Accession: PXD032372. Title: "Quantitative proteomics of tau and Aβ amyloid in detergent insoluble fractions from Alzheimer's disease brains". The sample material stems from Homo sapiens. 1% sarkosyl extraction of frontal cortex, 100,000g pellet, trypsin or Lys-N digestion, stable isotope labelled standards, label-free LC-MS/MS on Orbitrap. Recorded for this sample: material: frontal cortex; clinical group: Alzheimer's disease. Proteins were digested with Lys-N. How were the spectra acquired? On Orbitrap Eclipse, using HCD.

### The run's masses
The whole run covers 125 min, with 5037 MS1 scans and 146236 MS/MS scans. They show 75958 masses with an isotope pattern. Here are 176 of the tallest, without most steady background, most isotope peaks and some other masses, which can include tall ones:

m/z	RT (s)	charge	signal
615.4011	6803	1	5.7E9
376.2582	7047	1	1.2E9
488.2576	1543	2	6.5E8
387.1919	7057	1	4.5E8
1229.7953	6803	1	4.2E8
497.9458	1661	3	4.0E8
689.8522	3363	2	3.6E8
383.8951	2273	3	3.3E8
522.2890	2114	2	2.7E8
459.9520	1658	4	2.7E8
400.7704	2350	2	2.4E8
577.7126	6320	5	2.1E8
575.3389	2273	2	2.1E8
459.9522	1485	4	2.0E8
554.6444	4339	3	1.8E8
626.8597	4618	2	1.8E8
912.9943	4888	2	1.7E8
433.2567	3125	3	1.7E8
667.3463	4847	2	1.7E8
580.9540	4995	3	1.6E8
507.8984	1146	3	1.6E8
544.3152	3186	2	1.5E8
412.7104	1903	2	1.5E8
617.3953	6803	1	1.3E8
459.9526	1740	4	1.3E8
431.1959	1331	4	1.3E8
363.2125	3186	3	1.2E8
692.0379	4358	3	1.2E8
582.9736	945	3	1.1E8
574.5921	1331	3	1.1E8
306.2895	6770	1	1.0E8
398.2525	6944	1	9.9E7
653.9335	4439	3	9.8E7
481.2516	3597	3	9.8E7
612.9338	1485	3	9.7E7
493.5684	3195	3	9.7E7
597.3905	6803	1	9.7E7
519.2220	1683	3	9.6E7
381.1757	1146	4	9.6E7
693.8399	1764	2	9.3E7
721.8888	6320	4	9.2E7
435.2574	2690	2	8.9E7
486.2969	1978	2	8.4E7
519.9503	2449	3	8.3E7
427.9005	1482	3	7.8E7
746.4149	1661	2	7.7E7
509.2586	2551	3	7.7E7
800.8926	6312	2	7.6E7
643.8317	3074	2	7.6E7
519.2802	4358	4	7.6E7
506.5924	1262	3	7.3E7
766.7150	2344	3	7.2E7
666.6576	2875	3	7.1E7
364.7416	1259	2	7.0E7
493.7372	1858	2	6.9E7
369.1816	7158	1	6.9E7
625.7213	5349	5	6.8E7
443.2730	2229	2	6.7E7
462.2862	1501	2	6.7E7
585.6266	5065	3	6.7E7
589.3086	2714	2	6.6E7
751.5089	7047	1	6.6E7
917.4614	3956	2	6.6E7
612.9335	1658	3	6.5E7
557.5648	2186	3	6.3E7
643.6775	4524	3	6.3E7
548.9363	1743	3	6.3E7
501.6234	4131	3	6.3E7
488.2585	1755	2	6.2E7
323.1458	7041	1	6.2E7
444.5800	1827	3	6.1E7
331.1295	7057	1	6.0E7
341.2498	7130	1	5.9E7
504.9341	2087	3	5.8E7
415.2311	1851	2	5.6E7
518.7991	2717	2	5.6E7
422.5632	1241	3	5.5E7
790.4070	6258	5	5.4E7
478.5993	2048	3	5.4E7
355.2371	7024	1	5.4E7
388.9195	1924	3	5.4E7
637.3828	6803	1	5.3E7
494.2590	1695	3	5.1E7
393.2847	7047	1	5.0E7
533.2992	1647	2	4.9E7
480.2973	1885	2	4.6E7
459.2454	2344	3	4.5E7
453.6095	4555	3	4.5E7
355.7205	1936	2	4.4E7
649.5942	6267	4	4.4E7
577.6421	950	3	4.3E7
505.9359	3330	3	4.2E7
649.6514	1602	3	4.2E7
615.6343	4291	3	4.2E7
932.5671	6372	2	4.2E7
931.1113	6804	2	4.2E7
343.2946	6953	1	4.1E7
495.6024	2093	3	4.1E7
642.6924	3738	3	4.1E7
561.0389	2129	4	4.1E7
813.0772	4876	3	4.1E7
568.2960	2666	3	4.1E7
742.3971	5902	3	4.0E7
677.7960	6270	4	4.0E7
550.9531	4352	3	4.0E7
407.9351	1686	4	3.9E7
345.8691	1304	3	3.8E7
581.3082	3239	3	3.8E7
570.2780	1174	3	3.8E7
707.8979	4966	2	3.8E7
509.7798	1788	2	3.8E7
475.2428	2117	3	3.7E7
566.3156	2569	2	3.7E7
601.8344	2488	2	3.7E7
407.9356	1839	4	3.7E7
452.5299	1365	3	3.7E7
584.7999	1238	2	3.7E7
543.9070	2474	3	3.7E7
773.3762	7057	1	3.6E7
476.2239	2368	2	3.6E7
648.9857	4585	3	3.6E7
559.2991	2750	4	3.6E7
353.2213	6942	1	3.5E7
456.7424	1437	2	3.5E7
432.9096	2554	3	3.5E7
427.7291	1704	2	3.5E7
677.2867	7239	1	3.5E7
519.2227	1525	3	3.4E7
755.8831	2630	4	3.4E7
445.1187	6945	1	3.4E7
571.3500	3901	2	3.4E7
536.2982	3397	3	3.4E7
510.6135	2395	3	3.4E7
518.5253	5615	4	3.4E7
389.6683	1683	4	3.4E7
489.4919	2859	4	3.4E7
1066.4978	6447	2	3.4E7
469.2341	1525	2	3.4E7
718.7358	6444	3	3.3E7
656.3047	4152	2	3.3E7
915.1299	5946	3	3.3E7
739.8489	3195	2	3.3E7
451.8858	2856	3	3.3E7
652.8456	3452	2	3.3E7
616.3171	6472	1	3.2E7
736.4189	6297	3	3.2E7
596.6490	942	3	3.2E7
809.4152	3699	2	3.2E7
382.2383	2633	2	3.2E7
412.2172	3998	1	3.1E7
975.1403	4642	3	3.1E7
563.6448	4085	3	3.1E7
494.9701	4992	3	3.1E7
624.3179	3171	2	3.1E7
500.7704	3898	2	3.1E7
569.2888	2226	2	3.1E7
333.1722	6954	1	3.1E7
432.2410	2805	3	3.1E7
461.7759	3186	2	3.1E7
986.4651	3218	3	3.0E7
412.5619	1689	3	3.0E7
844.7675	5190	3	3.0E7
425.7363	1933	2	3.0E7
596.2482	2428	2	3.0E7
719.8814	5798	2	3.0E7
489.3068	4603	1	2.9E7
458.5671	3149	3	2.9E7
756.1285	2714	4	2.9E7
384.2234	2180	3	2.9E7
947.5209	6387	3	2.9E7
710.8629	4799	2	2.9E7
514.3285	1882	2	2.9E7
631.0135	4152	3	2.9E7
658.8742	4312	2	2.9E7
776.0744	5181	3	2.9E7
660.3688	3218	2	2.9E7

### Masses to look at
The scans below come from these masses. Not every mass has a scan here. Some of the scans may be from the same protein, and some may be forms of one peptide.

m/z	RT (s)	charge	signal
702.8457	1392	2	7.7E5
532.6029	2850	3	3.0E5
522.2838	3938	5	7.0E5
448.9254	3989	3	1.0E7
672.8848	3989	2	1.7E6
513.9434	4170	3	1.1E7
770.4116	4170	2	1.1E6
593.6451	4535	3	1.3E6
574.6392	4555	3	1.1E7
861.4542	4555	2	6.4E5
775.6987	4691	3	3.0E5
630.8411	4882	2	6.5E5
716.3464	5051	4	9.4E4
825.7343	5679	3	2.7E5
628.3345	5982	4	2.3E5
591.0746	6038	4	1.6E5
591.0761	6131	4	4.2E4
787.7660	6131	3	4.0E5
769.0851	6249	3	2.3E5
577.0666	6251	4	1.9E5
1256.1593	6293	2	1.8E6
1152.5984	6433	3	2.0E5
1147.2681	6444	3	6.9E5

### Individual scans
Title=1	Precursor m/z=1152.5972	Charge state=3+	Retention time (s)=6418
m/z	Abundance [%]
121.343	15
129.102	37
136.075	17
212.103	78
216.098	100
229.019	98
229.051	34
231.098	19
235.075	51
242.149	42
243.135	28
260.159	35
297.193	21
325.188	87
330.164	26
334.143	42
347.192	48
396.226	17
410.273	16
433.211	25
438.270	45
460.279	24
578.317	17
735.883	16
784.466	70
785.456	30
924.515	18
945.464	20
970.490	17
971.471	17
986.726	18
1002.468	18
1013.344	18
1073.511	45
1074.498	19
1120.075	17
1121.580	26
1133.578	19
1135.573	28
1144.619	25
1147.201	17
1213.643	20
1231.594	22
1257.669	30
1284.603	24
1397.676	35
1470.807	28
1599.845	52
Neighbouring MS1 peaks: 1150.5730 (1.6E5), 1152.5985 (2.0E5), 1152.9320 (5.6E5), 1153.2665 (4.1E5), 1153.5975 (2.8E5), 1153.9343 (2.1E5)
Candidate: SM[Oxidation]VVQDGIVKALNVEPDGTGLTC[Carbamidomethyl]SLAPNIISQL - 0.90
Source protein: Peroxiredoxin-5, mitochondrial (PRDX5, P30044)
Peak annotations: 216.098 [GTG internal], 235.075 [b2], 242.149 [y2-H2O], 243.135 [y2-NH3], 260.159 [y2], 325.188 [PNI internal], 330.164 [y3-NH3], 334.143 [b3], 347.192 [y3], 396.226 [LAPN internal], 433.211 [b4], 438.270 [PNII internal], 460.279 [y4], 784.466 [y7], 945.464 [b9], 1144.619 [b11], 1257.669 [b12], 1470.807 [b14], 1599.845 [b15]

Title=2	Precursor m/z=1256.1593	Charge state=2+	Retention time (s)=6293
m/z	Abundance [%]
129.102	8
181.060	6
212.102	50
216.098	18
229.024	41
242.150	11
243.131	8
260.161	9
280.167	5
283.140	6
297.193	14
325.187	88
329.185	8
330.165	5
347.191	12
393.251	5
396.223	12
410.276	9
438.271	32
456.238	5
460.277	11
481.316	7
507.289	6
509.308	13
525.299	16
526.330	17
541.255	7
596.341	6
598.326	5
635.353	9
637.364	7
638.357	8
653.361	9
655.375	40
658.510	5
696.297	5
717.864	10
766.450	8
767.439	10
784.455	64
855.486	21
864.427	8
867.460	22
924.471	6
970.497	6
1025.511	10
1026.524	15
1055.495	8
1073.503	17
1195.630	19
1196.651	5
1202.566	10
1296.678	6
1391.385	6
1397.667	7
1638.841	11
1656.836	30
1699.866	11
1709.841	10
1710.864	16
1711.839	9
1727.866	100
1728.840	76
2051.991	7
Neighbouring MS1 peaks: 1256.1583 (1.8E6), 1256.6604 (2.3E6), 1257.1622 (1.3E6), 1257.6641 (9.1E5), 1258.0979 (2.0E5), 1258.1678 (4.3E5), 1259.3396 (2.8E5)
Relative to scan 1, the neutral mass is about 944.47 Da lighter. Recurring here: scan 1's y2, y3, y4 and y7. Moved by the same mass: scan 1's b14 to 526.330 (b5 here), b15 to 655.375 (b6 here).
Candidate: KALNVEPDGTGLTC[Carbamidomethyl]SLAPNIISQL - 0.99
Source protein: Peroxiredoxin-5, mitochondrial (PRDX5, P30044)
Peak annotations: 212.102 [PN internal], 216.098 [SQ internal], 242.150 [y2-H2O], 243.131 [y2-NH3], 260.161 [y2], 283.140 [APN internal], 325.187 [PNI internal], 329.185 [y3-H2O], 330.165 [y3-NH3], 347.191 [y3], 396.223 [LAPN internal], 438.271 [PNII internal], 460.277 [y4], 509.308 [b5-NH3], 525.299 [PNIIS internal], 526.330 [b5], 598.326 [b12++], 637.364 [b6-H2O], 638.357 [b6-NH3], 653.361 [PNIISQ internal], 655.375 [b6], 766.450 [y7-H2O], 767.439 [y7-NH3], 784.455 [y7], 855.486 [y8], 864.427 [b17++], 867.460 [b8], 924.471 [b9], 1025.511 [b10], 1026.524 [b20++], 1195.630 [b12], 1296.678 [b13], 1638.841 [b16-H2O], 1656.836 [b16], 1699.866 [a17], 1709.841 [b17-H2O], 1710.864 [b17-NH3], 1727.866 [b17]

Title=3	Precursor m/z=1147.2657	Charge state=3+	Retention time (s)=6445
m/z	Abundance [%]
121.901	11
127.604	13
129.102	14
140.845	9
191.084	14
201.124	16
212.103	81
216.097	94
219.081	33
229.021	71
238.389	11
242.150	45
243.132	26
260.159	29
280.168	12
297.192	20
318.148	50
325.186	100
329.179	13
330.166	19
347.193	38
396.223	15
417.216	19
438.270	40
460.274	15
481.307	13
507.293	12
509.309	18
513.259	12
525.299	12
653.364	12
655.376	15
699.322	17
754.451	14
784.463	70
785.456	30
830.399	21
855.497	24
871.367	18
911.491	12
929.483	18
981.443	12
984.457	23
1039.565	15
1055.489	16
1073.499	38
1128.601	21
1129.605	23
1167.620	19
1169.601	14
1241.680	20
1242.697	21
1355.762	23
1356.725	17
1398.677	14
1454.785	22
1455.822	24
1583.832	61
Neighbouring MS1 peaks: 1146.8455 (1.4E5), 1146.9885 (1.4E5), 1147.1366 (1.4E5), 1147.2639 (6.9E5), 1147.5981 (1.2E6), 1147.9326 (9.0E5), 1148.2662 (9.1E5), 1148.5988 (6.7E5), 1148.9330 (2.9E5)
Against scan 1, the neutral mass is about 15.99 Da lighter. Recurring here: scan 1's y2, y3, y4 and y7. Shifted by that mass: that scan's b2 to 219.081, b3 to 318.148, b4 to 417.216, b9 to 929.483, b11 to 1128.601.
Candidate: SMVVQDGIVKALNVEPDGTGLTC[Carbamidomethyl]SLAPNIISQL - 0.90
Source protein: Peroxiredoxin-5, mitochondrial (PRDX5, P30044)
Peak annotations: 191.084 [a2], 216.097 [GTG internal], 219.081 [b2], 242.150 [y2-H2O], 243.132 [y2-NH3], 260.159 [y2], 318.148 [b3], 325.186 [PNI internal], 329.179 [y3-H2O], 330.166 [y3-NH3], 347.193 [y3], 396.223 [LAPN internal], 417.216 [b4], 438.270 [PNII internal], 460.274 [y4], 525.299 [PNIIS internal], 653.364 [PNIISQ internal], 699.322 [b7-H2O], 784.463 [y7], 830.399 [b8], 855.497 [y8], 929.483 [b9], 1039.565 [b10-H2O], 1128.601 [b11], 1129.605 [b11 isotope], 1241.680 [b12], 1355.762 [b13], 1454.785 [b14], 1583.832 [b15]

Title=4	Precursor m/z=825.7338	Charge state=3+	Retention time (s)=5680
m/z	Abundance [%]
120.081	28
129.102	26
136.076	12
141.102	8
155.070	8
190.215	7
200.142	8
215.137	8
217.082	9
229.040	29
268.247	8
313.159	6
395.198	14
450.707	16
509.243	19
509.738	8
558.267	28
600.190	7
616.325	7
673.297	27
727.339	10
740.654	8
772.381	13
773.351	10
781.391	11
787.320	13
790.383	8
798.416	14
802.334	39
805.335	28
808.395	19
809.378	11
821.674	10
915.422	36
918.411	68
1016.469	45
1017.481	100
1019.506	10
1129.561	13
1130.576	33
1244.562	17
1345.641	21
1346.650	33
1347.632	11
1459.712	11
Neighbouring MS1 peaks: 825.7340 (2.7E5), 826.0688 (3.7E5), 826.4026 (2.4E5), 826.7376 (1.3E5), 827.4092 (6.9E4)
Candidate: KGGSDSDASLVITDLTLEDYGRY - 0.99
Source protein: Hyaluronan and proteoglycan link protein 1 (HAPLN1, P10915)
Peak annotations: 136.076 [immonium Y], 215.137 [IT internal], 217.082 [TD internal], 395.198 [y3], 450.707 [b10-H2O++], 509.243 [b11++], 558.267 [y4], 673.297 [y5], 772.381 [b16-NH3++], 787.320 [b9-H2O], 802.334 [y6], 805.335 [b9], 915.422 [y7], 918.411 [b10], 1016.469 [y8], 1017.481 [b11], 1129.561 [y9], 1130.576 [b12], 1244.562 [y10], 1345.641 [y11], 1346.650 [b14], 1459.712 [b15]

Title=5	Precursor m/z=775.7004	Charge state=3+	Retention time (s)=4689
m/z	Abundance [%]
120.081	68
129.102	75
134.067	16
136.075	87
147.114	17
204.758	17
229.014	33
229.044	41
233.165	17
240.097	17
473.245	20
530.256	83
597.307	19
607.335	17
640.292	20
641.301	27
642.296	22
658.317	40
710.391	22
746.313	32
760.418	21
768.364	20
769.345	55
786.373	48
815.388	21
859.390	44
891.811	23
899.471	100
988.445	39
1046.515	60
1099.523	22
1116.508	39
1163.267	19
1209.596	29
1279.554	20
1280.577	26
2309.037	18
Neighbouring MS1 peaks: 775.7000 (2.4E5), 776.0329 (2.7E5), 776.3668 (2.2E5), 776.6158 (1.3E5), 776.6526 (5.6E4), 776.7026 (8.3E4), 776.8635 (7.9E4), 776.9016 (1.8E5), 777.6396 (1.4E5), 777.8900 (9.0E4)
Candidate: KIDC[Carbamidomethyl]DNLEQYFIQQGGGPDK - 0.99
Source protein: ATP-dependent RNA helicase DDX1 (DDX1, Q92499)
Peak annotations: 120.081 [immonium F], 129.102 [y1-H2O], 136.075 [immonium Y], 147.114 [y1], 530.256 [y6], 640.292 [b10++], 641.301 [y7-NH3], 658.317 [y7], 746.313 [b6], 768.364 [y8-H2O], 769.345 [y8-NH3], 786.373 [y8], 859.390 [b7], 899.471 [y9], 988.445 [b8], 1046.515 [y10], 1116.508 [b9], 1209.596 [y11], 1279.554 [b10]

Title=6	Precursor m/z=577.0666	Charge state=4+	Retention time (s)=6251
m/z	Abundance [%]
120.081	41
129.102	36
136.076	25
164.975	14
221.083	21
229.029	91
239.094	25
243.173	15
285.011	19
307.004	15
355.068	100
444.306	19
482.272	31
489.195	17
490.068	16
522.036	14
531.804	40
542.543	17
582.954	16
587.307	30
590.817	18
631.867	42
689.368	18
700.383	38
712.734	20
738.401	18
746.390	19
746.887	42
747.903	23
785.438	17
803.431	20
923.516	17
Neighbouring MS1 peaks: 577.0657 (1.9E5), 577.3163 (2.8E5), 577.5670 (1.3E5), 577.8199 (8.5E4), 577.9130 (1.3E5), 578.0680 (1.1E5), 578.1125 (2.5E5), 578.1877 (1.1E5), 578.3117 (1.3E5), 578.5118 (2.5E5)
Candidate: KETDLLLDDSLVSIFGN[Deamidated]RRL - 0.85
Source protein: Peroxiredoxin-5, mitochondrial (PRDX5, P30044)
Peak annotations: 120.081 [immonium F], 444.306 [y3], 482.272 [y8++], 531.804 [y9++], 587.307 [b5], 631.867 [y11++], 689.368 [y12++], 700.383 [b6], 746.390 [y6-NH3], 746.887 [y13++], 803.431 [y14++]

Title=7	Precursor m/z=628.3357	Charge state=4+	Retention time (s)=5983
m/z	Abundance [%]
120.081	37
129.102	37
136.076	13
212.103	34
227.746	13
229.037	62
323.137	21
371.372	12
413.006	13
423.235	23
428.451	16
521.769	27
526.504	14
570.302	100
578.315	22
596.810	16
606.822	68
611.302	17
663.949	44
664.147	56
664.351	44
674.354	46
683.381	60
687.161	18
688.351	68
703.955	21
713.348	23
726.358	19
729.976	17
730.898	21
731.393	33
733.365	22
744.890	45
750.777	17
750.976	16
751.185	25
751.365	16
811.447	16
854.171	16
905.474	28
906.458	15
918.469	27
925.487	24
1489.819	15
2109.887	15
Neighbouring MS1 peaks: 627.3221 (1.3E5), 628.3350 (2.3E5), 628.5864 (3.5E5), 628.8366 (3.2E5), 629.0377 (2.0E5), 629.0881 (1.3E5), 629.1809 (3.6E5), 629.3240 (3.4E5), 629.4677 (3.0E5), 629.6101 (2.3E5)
Candidate: KEAQTSFLHLGYLPNQLFRTF - 0.99
Source protein: ATP-dependent RNA helicase DDX1 (DDX1, Q92499)
Peak annotations: 120.081 [immonium F], 136.076 [immonium Y], 212.103 [PN internal], 423.235 [y3], 521.769 [b9++], 570.302 [y4], 578.315 [b10++], 606.822 [b11++], 683.381 [y5], 688.351 [b12++], 744.890 [b13++], 811.447 [y6], 905.474 [b8], 925.487 [y7]

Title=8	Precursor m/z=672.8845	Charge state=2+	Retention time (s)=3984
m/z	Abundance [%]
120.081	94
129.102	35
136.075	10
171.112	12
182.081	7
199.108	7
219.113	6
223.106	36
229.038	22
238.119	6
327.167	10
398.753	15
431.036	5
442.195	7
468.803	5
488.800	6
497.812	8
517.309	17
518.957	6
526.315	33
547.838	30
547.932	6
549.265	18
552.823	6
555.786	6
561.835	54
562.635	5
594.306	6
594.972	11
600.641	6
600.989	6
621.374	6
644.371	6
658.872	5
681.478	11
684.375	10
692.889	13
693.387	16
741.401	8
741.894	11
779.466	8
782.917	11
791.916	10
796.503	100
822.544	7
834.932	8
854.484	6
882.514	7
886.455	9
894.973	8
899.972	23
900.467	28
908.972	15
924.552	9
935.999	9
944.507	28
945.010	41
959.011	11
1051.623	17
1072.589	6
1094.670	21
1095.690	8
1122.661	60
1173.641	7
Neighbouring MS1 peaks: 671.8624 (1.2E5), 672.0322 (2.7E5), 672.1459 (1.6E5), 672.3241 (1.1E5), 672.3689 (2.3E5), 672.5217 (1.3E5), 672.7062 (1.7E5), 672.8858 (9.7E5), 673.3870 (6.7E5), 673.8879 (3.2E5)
Candidate: KVRLLADPTGAFG - 0.90
Source protein: Peroxiredoxin-5, mitochondrial (PRDX5, P30044)
Peak annotations: 120.081 [immonium F], 171.112 [PT-CO internal], 199.108 [PT internal], 219.113 [AF internal], 223.106 [y2], 327.167 [PTGA internal], 398.753 [b7++], 488.800 [b9-H2O++], 497.812 [b9++], 517.309 [b10-H2O++], 526.315 [b10++], 549.265 [y6], 552.823 [b11-H2O++], 561.835 [b11++], 681.478 [b6], 779.466 [b7-NH3], 796.503 [b7], 1051.623 [b10], 1094.670 [a11], 1122.661 [b11]

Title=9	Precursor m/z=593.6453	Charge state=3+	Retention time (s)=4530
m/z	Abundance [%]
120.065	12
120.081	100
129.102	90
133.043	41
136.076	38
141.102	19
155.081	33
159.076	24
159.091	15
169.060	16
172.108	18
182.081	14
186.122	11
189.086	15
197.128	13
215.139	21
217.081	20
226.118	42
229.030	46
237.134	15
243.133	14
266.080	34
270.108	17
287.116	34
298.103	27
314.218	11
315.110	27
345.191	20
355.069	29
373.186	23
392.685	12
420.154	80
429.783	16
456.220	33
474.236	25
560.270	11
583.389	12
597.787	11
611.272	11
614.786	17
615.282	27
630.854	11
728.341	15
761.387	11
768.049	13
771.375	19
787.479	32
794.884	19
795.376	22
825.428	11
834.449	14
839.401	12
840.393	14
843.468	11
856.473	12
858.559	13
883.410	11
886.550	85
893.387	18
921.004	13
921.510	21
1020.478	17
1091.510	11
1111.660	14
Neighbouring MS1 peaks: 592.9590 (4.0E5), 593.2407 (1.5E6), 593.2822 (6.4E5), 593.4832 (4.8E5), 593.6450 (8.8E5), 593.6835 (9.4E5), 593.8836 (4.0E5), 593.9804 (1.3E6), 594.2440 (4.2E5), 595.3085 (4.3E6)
Candidate: GKKGVLFGVPGAFTPGC[Carbamidomethyl]S - 0.80; KK[Carbamidomethyl]GVLFGVPGAFTPGC[Carbamidomethyl]S - 0.05
The fragments do not clearly separate these candidates.
Peak annotations (best match): 120.081 [immonium F], 133.043 [immonium C(cam)], 186.122 [b2], 226.118 [PGA internal], 266.080 [y2], 314.218 [b3], 315.110 [PGC[Carbamidomethyl] internal], 373.186 [PGAF internal], 420.154 [y4], 474.236 [PGAFT internal], 583.389 [b6], 787.479 [b8], 858.559 [a9], 886.550 [b9], 893.387 [y9], 1111.660 [b12]

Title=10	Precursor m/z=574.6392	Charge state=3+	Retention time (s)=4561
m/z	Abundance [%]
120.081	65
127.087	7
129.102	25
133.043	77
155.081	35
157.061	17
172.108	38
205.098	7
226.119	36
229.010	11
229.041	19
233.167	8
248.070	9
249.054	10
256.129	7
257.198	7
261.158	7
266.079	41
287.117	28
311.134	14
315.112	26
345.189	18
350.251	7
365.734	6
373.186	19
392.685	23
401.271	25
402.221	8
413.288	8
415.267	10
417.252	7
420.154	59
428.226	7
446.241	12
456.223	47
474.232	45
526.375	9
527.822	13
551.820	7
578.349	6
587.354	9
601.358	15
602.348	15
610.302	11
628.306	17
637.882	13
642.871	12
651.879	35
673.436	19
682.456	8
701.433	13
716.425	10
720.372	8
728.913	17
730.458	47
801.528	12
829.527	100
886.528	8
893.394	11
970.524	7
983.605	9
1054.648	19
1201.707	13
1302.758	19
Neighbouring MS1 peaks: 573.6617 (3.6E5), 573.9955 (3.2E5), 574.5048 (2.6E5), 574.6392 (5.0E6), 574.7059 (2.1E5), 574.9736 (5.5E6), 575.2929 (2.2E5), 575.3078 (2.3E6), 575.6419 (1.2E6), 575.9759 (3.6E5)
Candidate: KKGVLFGVPGAFTPGC[Carbamidomethyl]S - 0.99
Source protein: Peroxiredoxin-5, mitochondrial (PRDX5, P30044)
Peak annotations: 120.081 [immonium F], 127.087 [PG-CO internal], 129.102 [b2++], 133.043 [immonium C(cam)], 155.081 [PG internal], 205.098 [FG internal], 226.119 [PGA internal], 248.070 [y2-H2O], 256.129 [TPG internal], 257.198 [b2], 261.158 [LF internal], 266.079 [y2], 315.112 [PGC[Carbamidomethyl] internal], 365.734 [b7++], 373.186 [PGAF internal], 413.288 [b4], 415.267 [b8++], 417.252 [GVLF internal], 420.154 [y4], 474.232 [PGAFT internal], 526.375 [b5], 527.822 [b11++], 601.358 [b12++], 642.871 [b13-H2O++], 651.879 [b13++], 673.436 [b6], 728.913 [b15++], 730.458 [b7], 801.528 [a8], 829.527 [b8], 893.394 [y9], 983.605 [b10], 1054.648 [b11], 1201.707 [b12], 1302.758 [b13]

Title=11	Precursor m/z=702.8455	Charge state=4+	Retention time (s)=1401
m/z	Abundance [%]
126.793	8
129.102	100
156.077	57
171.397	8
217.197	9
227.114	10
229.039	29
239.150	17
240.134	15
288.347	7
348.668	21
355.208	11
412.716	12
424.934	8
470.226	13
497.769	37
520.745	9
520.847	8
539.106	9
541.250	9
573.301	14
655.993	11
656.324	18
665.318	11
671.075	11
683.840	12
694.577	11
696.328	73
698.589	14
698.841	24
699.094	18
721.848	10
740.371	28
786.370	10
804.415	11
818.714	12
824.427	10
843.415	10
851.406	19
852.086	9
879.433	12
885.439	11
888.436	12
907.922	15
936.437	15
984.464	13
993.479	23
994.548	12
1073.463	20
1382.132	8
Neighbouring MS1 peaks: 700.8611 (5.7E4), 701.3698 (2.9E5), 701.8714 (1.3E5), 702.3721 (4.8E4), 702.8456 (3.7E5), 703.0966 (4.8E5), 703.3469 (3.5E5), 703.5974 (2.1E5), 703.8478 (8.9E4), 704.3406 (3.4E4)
Candidate: none found

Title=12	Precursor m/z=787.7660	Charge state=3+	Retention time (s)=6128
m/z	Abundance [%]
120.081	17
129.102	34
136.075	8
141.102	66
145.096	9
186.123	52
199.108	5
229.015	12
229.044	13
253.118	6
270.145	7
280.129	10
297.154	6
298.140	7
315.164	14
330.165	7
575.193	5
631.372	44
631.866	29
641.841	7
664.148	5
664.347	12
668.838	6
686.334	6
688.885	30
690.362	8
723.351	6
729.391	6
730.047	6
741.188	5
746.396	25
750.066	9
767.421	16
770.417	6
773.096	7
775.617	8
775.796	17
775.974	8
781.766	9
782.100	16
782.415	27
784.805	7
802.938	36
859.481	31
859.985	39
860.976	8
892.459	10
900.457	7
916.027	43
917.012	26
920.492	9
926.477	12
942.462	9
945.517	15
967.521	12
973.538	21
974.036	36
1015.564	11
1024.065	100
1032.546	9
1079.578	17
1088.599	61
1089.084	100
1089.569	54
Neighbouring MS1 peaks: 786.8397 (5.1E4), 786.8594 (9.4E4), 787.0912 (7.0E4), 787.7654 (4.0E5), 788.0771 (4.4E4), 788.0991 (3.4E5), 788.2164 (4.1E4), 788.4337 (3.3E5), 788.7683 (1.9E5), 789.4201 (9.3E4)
Candidate: GKETDLLLDDSLVSIFGNRRL - 0.90
Source protein: Peroxiredoxin-5, mitochondrial (PRDX5, P30044)
Peak annotations: 120.081 [immonium F], 186.123 [b2], 297.154 [b3-H2O], 298.140 [b3-NH3], 315.164 [b3], 330.165 [TDL internal], 631.372 [y11++], 688.885 [y12++], 746.396 [y13++], 781.766 [precursor-H2O+++], 782.100 [precursor-NH3+++], 802.938 [y14++], 859.481 [y15++], 859.985 [y15++ isotope], 916.027 [y16++], 945.517 [y8-NH3], 967.521 [b9-H2O], 973.538 [y17++], 974.036 [y17++ isotope], 1015.564 [y18-NH3++], 1024.065 [y18++], 1079.578 [y19-H2O++], 1088.599 [y19++]

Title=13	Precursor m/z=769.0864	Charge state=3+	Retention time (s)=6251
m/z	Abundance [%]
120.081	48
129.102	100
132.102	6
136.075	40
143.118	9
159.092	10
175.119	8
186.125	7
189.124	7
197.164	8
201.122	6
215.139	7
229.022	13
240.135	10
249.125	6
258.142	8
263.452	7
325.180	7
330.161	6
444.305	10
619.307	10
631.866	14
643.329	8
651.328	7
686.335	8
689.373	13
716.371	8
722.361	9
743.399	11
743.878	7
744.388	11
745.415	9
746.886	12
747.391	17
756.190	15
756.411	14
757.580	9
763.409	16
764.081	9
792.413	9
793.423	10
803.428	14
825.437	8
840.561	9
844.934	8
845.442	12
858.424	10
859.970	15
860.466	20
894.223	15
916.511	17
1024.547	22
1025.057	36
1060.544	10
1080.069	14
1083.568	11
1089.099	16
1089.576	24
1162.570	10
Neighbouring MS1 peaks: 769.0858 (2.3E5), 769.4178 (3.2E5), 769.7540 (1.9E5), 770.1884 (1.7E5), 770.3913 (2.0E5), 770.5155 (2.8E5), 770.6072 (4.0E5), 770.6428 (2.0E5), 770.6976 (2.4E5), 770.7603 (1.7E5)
The same neutral mass as scan 6, in a different charge state and at about the same time. Recurring here: scan 6's y3, y11++, y12++, y13++ and y14++.
Candidate: KETDLLLDDSLVSIFGN[Deamidated]RRL - 0.85
Source protein: Peroxiredoxin-5, mitochondrial (PRDX5, P30044)
Peak annotations: 120.081 [immonium F], 132.102 [y1], 240.135 [b2-H2O], 258.142 [b2], 330.161 [TDL internal], 444.305 [y3], 631.866 [y11++], 689.373 [y12++], 746.886 [y13++], 747.391 [y13++ isotope], 763.409 [y6], 803.428 [y14++], 845.442 [b15++], 859.970 [y15++], 860.466 [y15++ isotope], 916.511 [y16++], 1024.547 [y18++], 1025.057 [y18++ isotope], 1080.069 [y19-H2O++]

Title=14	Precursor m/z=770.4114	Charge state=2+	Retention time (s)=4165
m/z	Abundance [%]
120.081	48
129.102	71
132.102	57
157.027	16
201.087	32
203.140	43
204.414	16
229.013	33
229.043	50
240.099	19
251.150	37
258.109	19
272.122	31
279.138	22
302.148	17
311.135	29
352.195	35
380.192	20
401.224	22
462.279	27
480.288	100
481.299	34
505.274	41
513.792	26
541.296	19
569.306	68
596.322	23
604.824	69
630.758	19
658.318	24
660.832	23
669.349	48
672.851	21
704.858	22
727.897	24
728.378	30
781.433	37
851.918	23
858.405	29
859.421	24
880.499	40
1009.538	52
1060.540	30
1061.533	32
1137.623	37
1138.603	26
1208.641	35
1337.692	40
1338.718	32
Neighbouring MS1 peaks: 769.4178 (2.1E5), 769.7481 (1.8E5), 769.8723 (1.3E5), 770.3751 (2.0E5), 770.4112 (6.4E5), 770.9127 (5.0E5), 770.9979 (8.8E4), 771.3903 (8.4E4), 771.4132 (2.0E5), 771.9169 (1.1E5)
Candidate: KTHLPGFVEQAEAL - 0.99
Source protein: Peroxiredoxin-5, mitochondrial (PRDX5, P30044)
Peak annotations: 120.081 [immonium F], 132.102 [y1], 201.087 [AE internal], 203.140 [y2], 240.099 [EQ-H2O internal], 251.150 [HL internal], 258.109 [EQ internal], 272.122 [AEA internal], 302.148 [PGF internal], 352.195 [THL internal], 462.279 [b4-H2O], 480.288 [b4], 505.274 [b9++], 569.306 [b10++], 596.322 [b11-NH3++], 604.824 [b11++], 658.318 [PGFVEQ internal], 660.832 [b12-NH3++], 669.349 [b12++], 704.858 [b13++], 781.433 [b7], 880.499 [b8], 1009.538 [b9], 1060.540 [y10], 1137.623 [b10], 1208.641 [b11], 1337.692 [b12]

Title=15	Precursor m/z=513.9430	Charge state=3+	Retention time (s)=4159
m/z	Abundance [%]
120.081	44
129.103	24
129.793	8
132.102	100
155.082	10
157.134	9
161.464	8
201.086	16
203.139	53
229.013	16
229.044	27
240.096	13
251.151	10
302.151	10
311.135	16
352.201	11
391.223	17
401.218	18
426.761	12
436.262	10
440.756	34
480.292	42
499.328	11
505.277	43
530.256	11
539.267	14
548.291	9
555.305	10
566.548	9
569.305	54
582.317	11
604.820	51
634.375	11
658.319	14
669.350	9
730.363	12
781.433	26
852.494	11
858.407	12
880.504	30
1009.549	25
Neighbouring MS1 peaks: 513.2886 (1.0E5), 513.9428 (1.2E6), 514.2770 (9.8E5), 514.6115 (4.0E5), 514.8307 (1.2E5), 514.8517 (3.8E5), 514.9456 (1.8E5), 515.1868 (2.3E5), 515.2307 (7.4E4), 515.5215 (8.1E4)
Same neutral mass as scan 14, in a different charge state and at about the same time. The peaks in common include that scan's b8, b9, b9++, b10++, b11++, b12++, y1 and y2.
Candidate: KTHLPGFVEQAEAL - 0.99
Source protein: Peroxiredoxin-5, mitochondrial (PRDX5, P30044)
Peak annotations: 120.081 [immonium F], 132.102 [y1], 155.082 [PG internal], 201.086 [AE internal], 203.139 [y2], 251.151 [HL internal], 302.151 [PGF internal], 391.223 [b7++], 401.218 [PGFV internal], 440.756 [b8++], 480.292 [b4], 505.277 [b9++], 569.305 [b10++], 604.820 [b11++], 658.319 [PGFVEQ internal], 669.350 [b12++], 781.433 [b7], 880.504 [b8], 1009.549 [b9]

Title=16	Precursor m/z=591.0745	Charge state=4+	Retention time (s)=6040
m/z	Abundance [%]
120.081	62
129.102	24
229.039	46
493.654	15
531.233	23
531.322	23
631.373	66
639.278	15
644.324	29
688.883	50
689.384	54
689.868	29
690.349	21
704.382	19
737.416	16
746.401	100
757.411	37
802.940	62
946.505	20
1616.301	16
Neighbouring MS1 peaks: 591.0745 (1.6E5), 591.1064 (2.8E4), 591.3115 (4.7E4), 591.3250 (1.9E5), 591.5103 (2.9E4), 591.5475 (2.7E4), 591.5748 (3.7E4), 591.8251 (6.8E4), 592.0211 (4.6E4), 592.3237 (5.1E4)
Candidate: GKETDLLLDDSLVSIFGNRRL - 0.35; KETD[Carbamidomethyl]LLLDDSLVSIFGNRRL - 0.25; KE[Carbamidomethyl]TDLLLDDSLVSIFGNRRL - 0.25
Source protein: Peroxiredoxin-5, mitochondrial (PRDX5, P30044), if the peptide is right
Peak annotations (best match): 120.081 [immonium F], 531.233 [b5], 531.322 [y9++], 631.373 [y11++], 644.324 [b6], 688.883 [y12++], 689.384 [y12++ isotope], 746.401 [y13++], 757.411 [b7], 802.940 [y14++]

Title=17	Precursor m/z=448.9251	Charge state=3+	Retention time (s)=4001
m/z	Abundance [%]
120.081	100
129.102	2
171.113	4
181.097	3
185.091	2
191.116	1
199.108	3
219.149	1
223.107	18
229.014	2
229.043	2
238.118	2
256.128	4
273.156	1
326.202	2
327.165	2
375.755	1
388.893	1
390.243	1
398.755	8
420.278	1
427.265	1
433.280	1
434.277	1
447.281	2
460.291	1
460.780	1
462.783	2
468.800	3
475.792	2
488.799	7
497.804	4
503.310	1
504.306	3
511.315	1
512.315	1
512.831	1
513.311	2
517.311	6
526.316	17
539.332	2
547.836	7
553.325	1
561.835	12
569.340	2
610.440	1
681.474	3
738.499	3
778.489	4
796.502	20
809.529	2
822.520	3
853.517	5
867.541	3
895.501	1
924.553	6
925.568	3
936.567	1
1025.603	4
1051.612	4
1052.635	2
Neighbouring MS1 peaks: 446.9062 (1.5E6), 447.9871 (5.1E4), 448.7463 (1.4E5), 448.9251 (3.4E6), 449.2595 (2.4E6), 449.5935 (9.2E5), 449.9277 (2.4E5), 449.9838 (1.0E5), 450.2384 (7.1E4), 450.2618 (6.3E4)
Same neutral mass as scan 8, at another charge and at about the same time. The peaks in common include scan 8's b6, b7, b7++, b9++, b10++, b11++ and y2.
Candidate: KVRLLADPTGAFG - 0.99
Source protein: Peroxiredoxin-5, mitochondrial (PRDX5, P30044)
Peak annotations: 120.081 [immonium F], 171.113 [PT-CO internal], 181.097 [PT-H2O internal], 199.108 [PT internal], 223.107 [y2], 238.118 [PTG-H2O internal], 256.128 [PTG internal], 327.165 [PTGA internal], 390.243 [b7-NH3++], 398.755 [b7++], 447.281 [b8++], 488.799 [b9-H2O++], 497.804 [b9++], 517.311 [b10-H2O++], 526.316 [b10++], 553.325 [b11-NH3++], 561.835 [b11++], 610.440 [b5], 681.474 [b6], 778.489 [b7-H2O], 796.502 [b7]

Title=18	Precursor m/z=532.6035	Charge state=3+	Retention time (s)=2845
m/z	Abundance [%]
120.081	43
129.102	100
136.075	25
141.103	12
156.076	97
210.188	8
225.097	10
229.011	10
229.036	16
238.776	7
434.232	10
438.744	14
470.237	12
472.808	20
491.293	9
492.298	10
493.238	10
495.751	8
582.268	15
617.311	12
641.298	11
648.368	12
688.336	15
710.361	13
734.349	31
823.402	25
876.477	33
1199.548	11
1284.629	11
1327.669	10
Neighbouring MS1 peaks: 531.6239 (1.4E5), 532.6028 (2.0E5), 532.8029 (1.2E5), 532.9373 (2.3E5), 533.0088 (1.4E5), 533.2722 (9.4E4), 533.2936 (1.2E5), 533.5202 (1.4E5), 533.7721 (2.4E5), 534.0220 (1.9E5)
Candidate: KFYRDPTAFGSGIH - 0.99
Source protein: Hyaluronan and proteoglycan link protein 1 (HAPLN1, P10915)
Peak annotations: 120.081 [immonium F], 136.075 [immonium Y], 156.076 [y1], 470.237 [y5], 582.268 [FYRD internal], 617.311 [y6], 688.336 [y7], 710.361 [b5], 734.349 [y13++], 1327.669 [b12]

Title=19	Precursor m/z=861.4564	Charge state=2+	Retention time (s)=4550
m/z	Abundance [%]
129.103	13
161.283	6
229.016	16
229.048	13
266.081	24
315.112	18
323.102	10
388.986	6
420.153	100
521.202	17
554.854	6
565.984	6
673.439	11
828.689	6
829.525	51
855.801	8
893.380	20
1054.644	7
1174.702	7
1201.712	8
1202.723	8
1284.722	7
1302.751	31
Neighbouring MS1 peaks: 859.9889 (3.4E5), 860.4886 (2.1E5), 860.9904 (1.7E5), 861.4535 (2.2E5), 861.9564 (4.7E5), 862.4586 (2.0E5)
The same neutral mass as scan 10, in a different charge state and at about the same time. Shared peaks include scan 10's b6, b8, b11, b12, b13, y2, y4 and y9.
Candidate: KKGVLFGVPGAFTPGC[Carbamidomethyl]S - 0.90
Source protein: Peroxiredoxin-5, mitochondrial (PRDX5, P30044)
Peak annotations: 266.081 [y2], 315.112 [PGC[Carbamidomethyl] internal], 323.102 [y3], 420.153 [y4], 521.202 [y5], 673.439 [b6], 829.525 [b8], 893.380 [y9], 1054.644 [b11], 1201.712 [b12], 1202.723 [b12 isotope], 1302.751 [b13]

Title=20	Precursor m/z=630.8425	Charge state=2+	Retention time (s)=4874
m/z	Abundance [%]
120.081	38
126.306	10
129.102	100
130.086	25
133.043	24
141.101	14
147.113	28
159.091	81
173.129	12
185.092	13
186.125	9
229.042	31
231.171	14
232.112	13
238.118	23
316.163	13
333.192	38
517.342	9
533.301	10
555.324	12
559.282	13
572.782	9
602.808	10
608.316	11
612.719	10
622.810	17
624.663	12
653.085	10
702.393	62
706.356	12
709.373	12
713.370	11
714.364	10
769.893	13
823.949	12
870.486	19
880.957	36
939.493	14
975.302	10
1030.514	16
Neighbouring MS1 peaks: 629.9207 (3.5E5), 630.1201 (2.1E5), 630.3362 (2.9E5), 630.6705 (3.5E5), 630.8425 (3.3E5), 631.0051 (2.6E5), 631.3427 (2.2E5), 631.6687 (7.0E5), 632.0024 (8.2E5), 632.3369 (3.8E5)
Candidate: KNQALFPAC[Carbamidomethyl]VL - 0.90
Source protein: ATP-dependent RNA helicase DDX1 (DDX1, Q92499)
Peak annotations: 120.081 [immonium F], 133.043 [immonium C(cam)], 231.171 [y2], 316.163 [FPA internal], 555.324 [b5], 559.282 [y5], 702.393 [b6], 706.356 [y6], 870.486 [b8], 1030.514 [b9]

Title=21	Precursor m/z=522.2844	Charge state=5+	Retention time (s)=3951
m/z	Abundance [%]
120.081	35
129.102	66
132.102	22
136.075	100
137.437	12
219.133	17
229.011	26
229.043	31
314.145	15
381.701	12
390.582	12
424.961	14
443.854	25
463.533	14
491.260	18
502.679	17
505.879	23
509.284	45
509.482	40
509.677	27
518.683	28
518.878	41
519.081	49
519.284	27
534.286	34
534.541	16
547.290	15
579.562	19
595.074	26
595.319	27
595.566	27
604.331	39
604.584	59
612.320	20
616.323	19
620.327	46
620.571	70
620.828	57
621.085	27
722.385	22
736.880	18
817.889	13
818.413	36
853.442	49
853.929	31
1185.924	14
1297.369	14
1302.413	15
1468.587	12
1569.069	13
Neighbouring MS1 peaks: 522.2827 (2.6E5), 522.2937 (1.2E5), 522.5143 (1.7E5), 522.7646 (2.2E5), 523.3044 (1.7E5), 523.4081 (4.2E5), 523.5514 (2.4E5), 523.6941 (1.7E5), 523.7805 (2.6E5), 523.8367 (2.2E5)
Candidate: no reliable match

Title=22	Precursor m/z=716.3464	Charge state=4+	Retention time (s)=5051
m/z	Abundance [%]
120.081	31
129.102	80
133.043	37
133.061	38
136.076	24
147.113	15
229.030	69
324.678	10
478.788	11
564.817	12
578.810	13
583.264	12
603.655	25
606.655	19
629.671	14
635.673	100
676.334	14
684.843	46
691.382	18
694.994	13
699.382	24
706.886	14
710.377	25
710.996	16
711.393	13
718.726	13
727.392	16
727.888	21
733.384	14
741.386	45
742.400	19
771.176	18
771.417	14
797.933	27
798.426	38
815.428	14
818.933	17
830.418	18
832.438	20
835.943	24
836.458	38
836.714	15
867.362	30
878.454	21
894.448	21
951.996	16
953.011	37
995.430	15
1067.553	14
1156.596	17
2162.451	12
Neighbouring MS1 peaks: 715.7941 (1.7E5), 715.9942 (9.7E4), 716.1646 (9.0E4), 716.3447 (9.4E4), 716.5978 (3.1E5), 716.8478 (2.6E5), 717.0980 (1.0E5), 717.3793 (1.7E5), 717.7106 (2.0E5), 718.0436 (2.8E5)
Candidate: KGLDWVKEEAPDILC[Carbamidomethyl]LQETKC[Carbamidomethyl]SEN - 0.90
Source protein: DNA repair nuclease/redox regulator APEX1 (APEX1, P27695)
Peak annotations: 133.043 [immonium C(cam)], 133.061 [y1], 578.810 [b10++], 676.334 [b12-NH3++], 684.843 [b12++], 699.382 [b6], 741.386 [b13++], 797.933 [b14++], 867.362 [y7], 995.430 [y8], 1067.553 [b9-H2O], 1156.596 [b10]

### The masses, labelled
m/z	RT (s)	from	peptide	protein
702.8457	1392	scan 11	unassigned	-
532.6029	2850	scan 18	KFYRDPTAFGSGIH	HAPLN1
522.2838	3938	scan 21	unassigned	-
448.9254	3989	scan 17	KVRLLADPTGAFG	PRDX5
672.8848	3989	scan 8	KVRLLADPTGAFG	PRDX5
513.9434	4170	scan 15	KTHLPGFVEQAEAL	PRDX5
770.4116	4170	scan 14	KTHLPGFVEQAEAL	PRDX5
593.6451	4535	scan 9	GKKGVLFGVPGAFTPGC[Carbamidomethyl]S (uncertain)	-
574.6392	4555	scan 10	KKGVLFGVPGAFTPGC[Carbamidomethyl]S	PRDX5
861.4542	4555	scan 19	KKGVLFGVPGAFTPGC[Carbamidomethyl]S	PRDX5
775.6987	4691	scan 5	KIDC[Carbamidomethyl]DNLEQYFIQQGGGPDK	DDX1
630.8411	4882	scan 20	KNQALFPAC[Carbamidomethyl]VL	DDX1
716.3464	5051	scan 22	KGLDWVKEEAPDILC[Carbamidomethyl]LQETKC[Carbamidomethyl]SEN	APEX1
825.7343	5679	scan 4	KGGSDSDASLVITDLTLEDYGRY	HAPLN1
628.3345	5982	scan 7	KEAQTSFLHLGYLPNQLFRTF	DDX1
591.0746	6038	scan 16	GKETDLLLDDSLVSIFGNRRL (only a guess)	PRDX5, if the peptide is right
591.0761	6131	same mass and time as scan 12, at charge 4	GKETDLLLDDSLVSIFGNRRL	PRDX5
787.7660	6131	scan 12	GKETDLLLDDSLVSIFGNRRL	PRDX5
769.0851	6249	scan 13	KETDLLLDDSLVSIFGN[Deamidated]RRL	PRDX5
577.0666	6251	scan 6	KETDLLLDDSLVSIFGN[Deamidated]RRL	PRDX5
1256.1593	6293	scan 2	KALNVEPDGTGLTC[Carbamidomethyl]SLAPNIISQL	PRDX5
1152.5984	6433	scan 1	SM[Oxidation]VVQDGIVKALNVEPDGTGLTC[Carbamidomethyl]SLAPNIISQL	PRDX5
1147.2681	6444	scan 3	SMVVQDGIVKALNVEPDGTGLTC[Carbamidomethyl]SLAPNIISQL	PRDX5

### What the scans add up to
- Scans 1, 2, 3, 6, 8, 10, 12, 13, 14, 15, 17 and 19: 7 peptides of Peroxiredoxin-5, mitochondrial (PRDX5, P30044). These scans cover residues 85-115, 146-178 and 182-214 of its 214 residues. Scan 16 may belong here too.
- Scans 4 and 18: 2 peptides of Hyaluronan and proteoglycan link protein 1 (HAPLN1, P10915). These scans cover residues 62-75 and 115-137 of its 354 residues.
- Scans 5, 7 and 20: 3 peptides of ATP-dependent RNA helicase DDX1 (DDX1, Q92499). These scans cover residues 223-233, 516-535 and 720-740 of its 740 residues.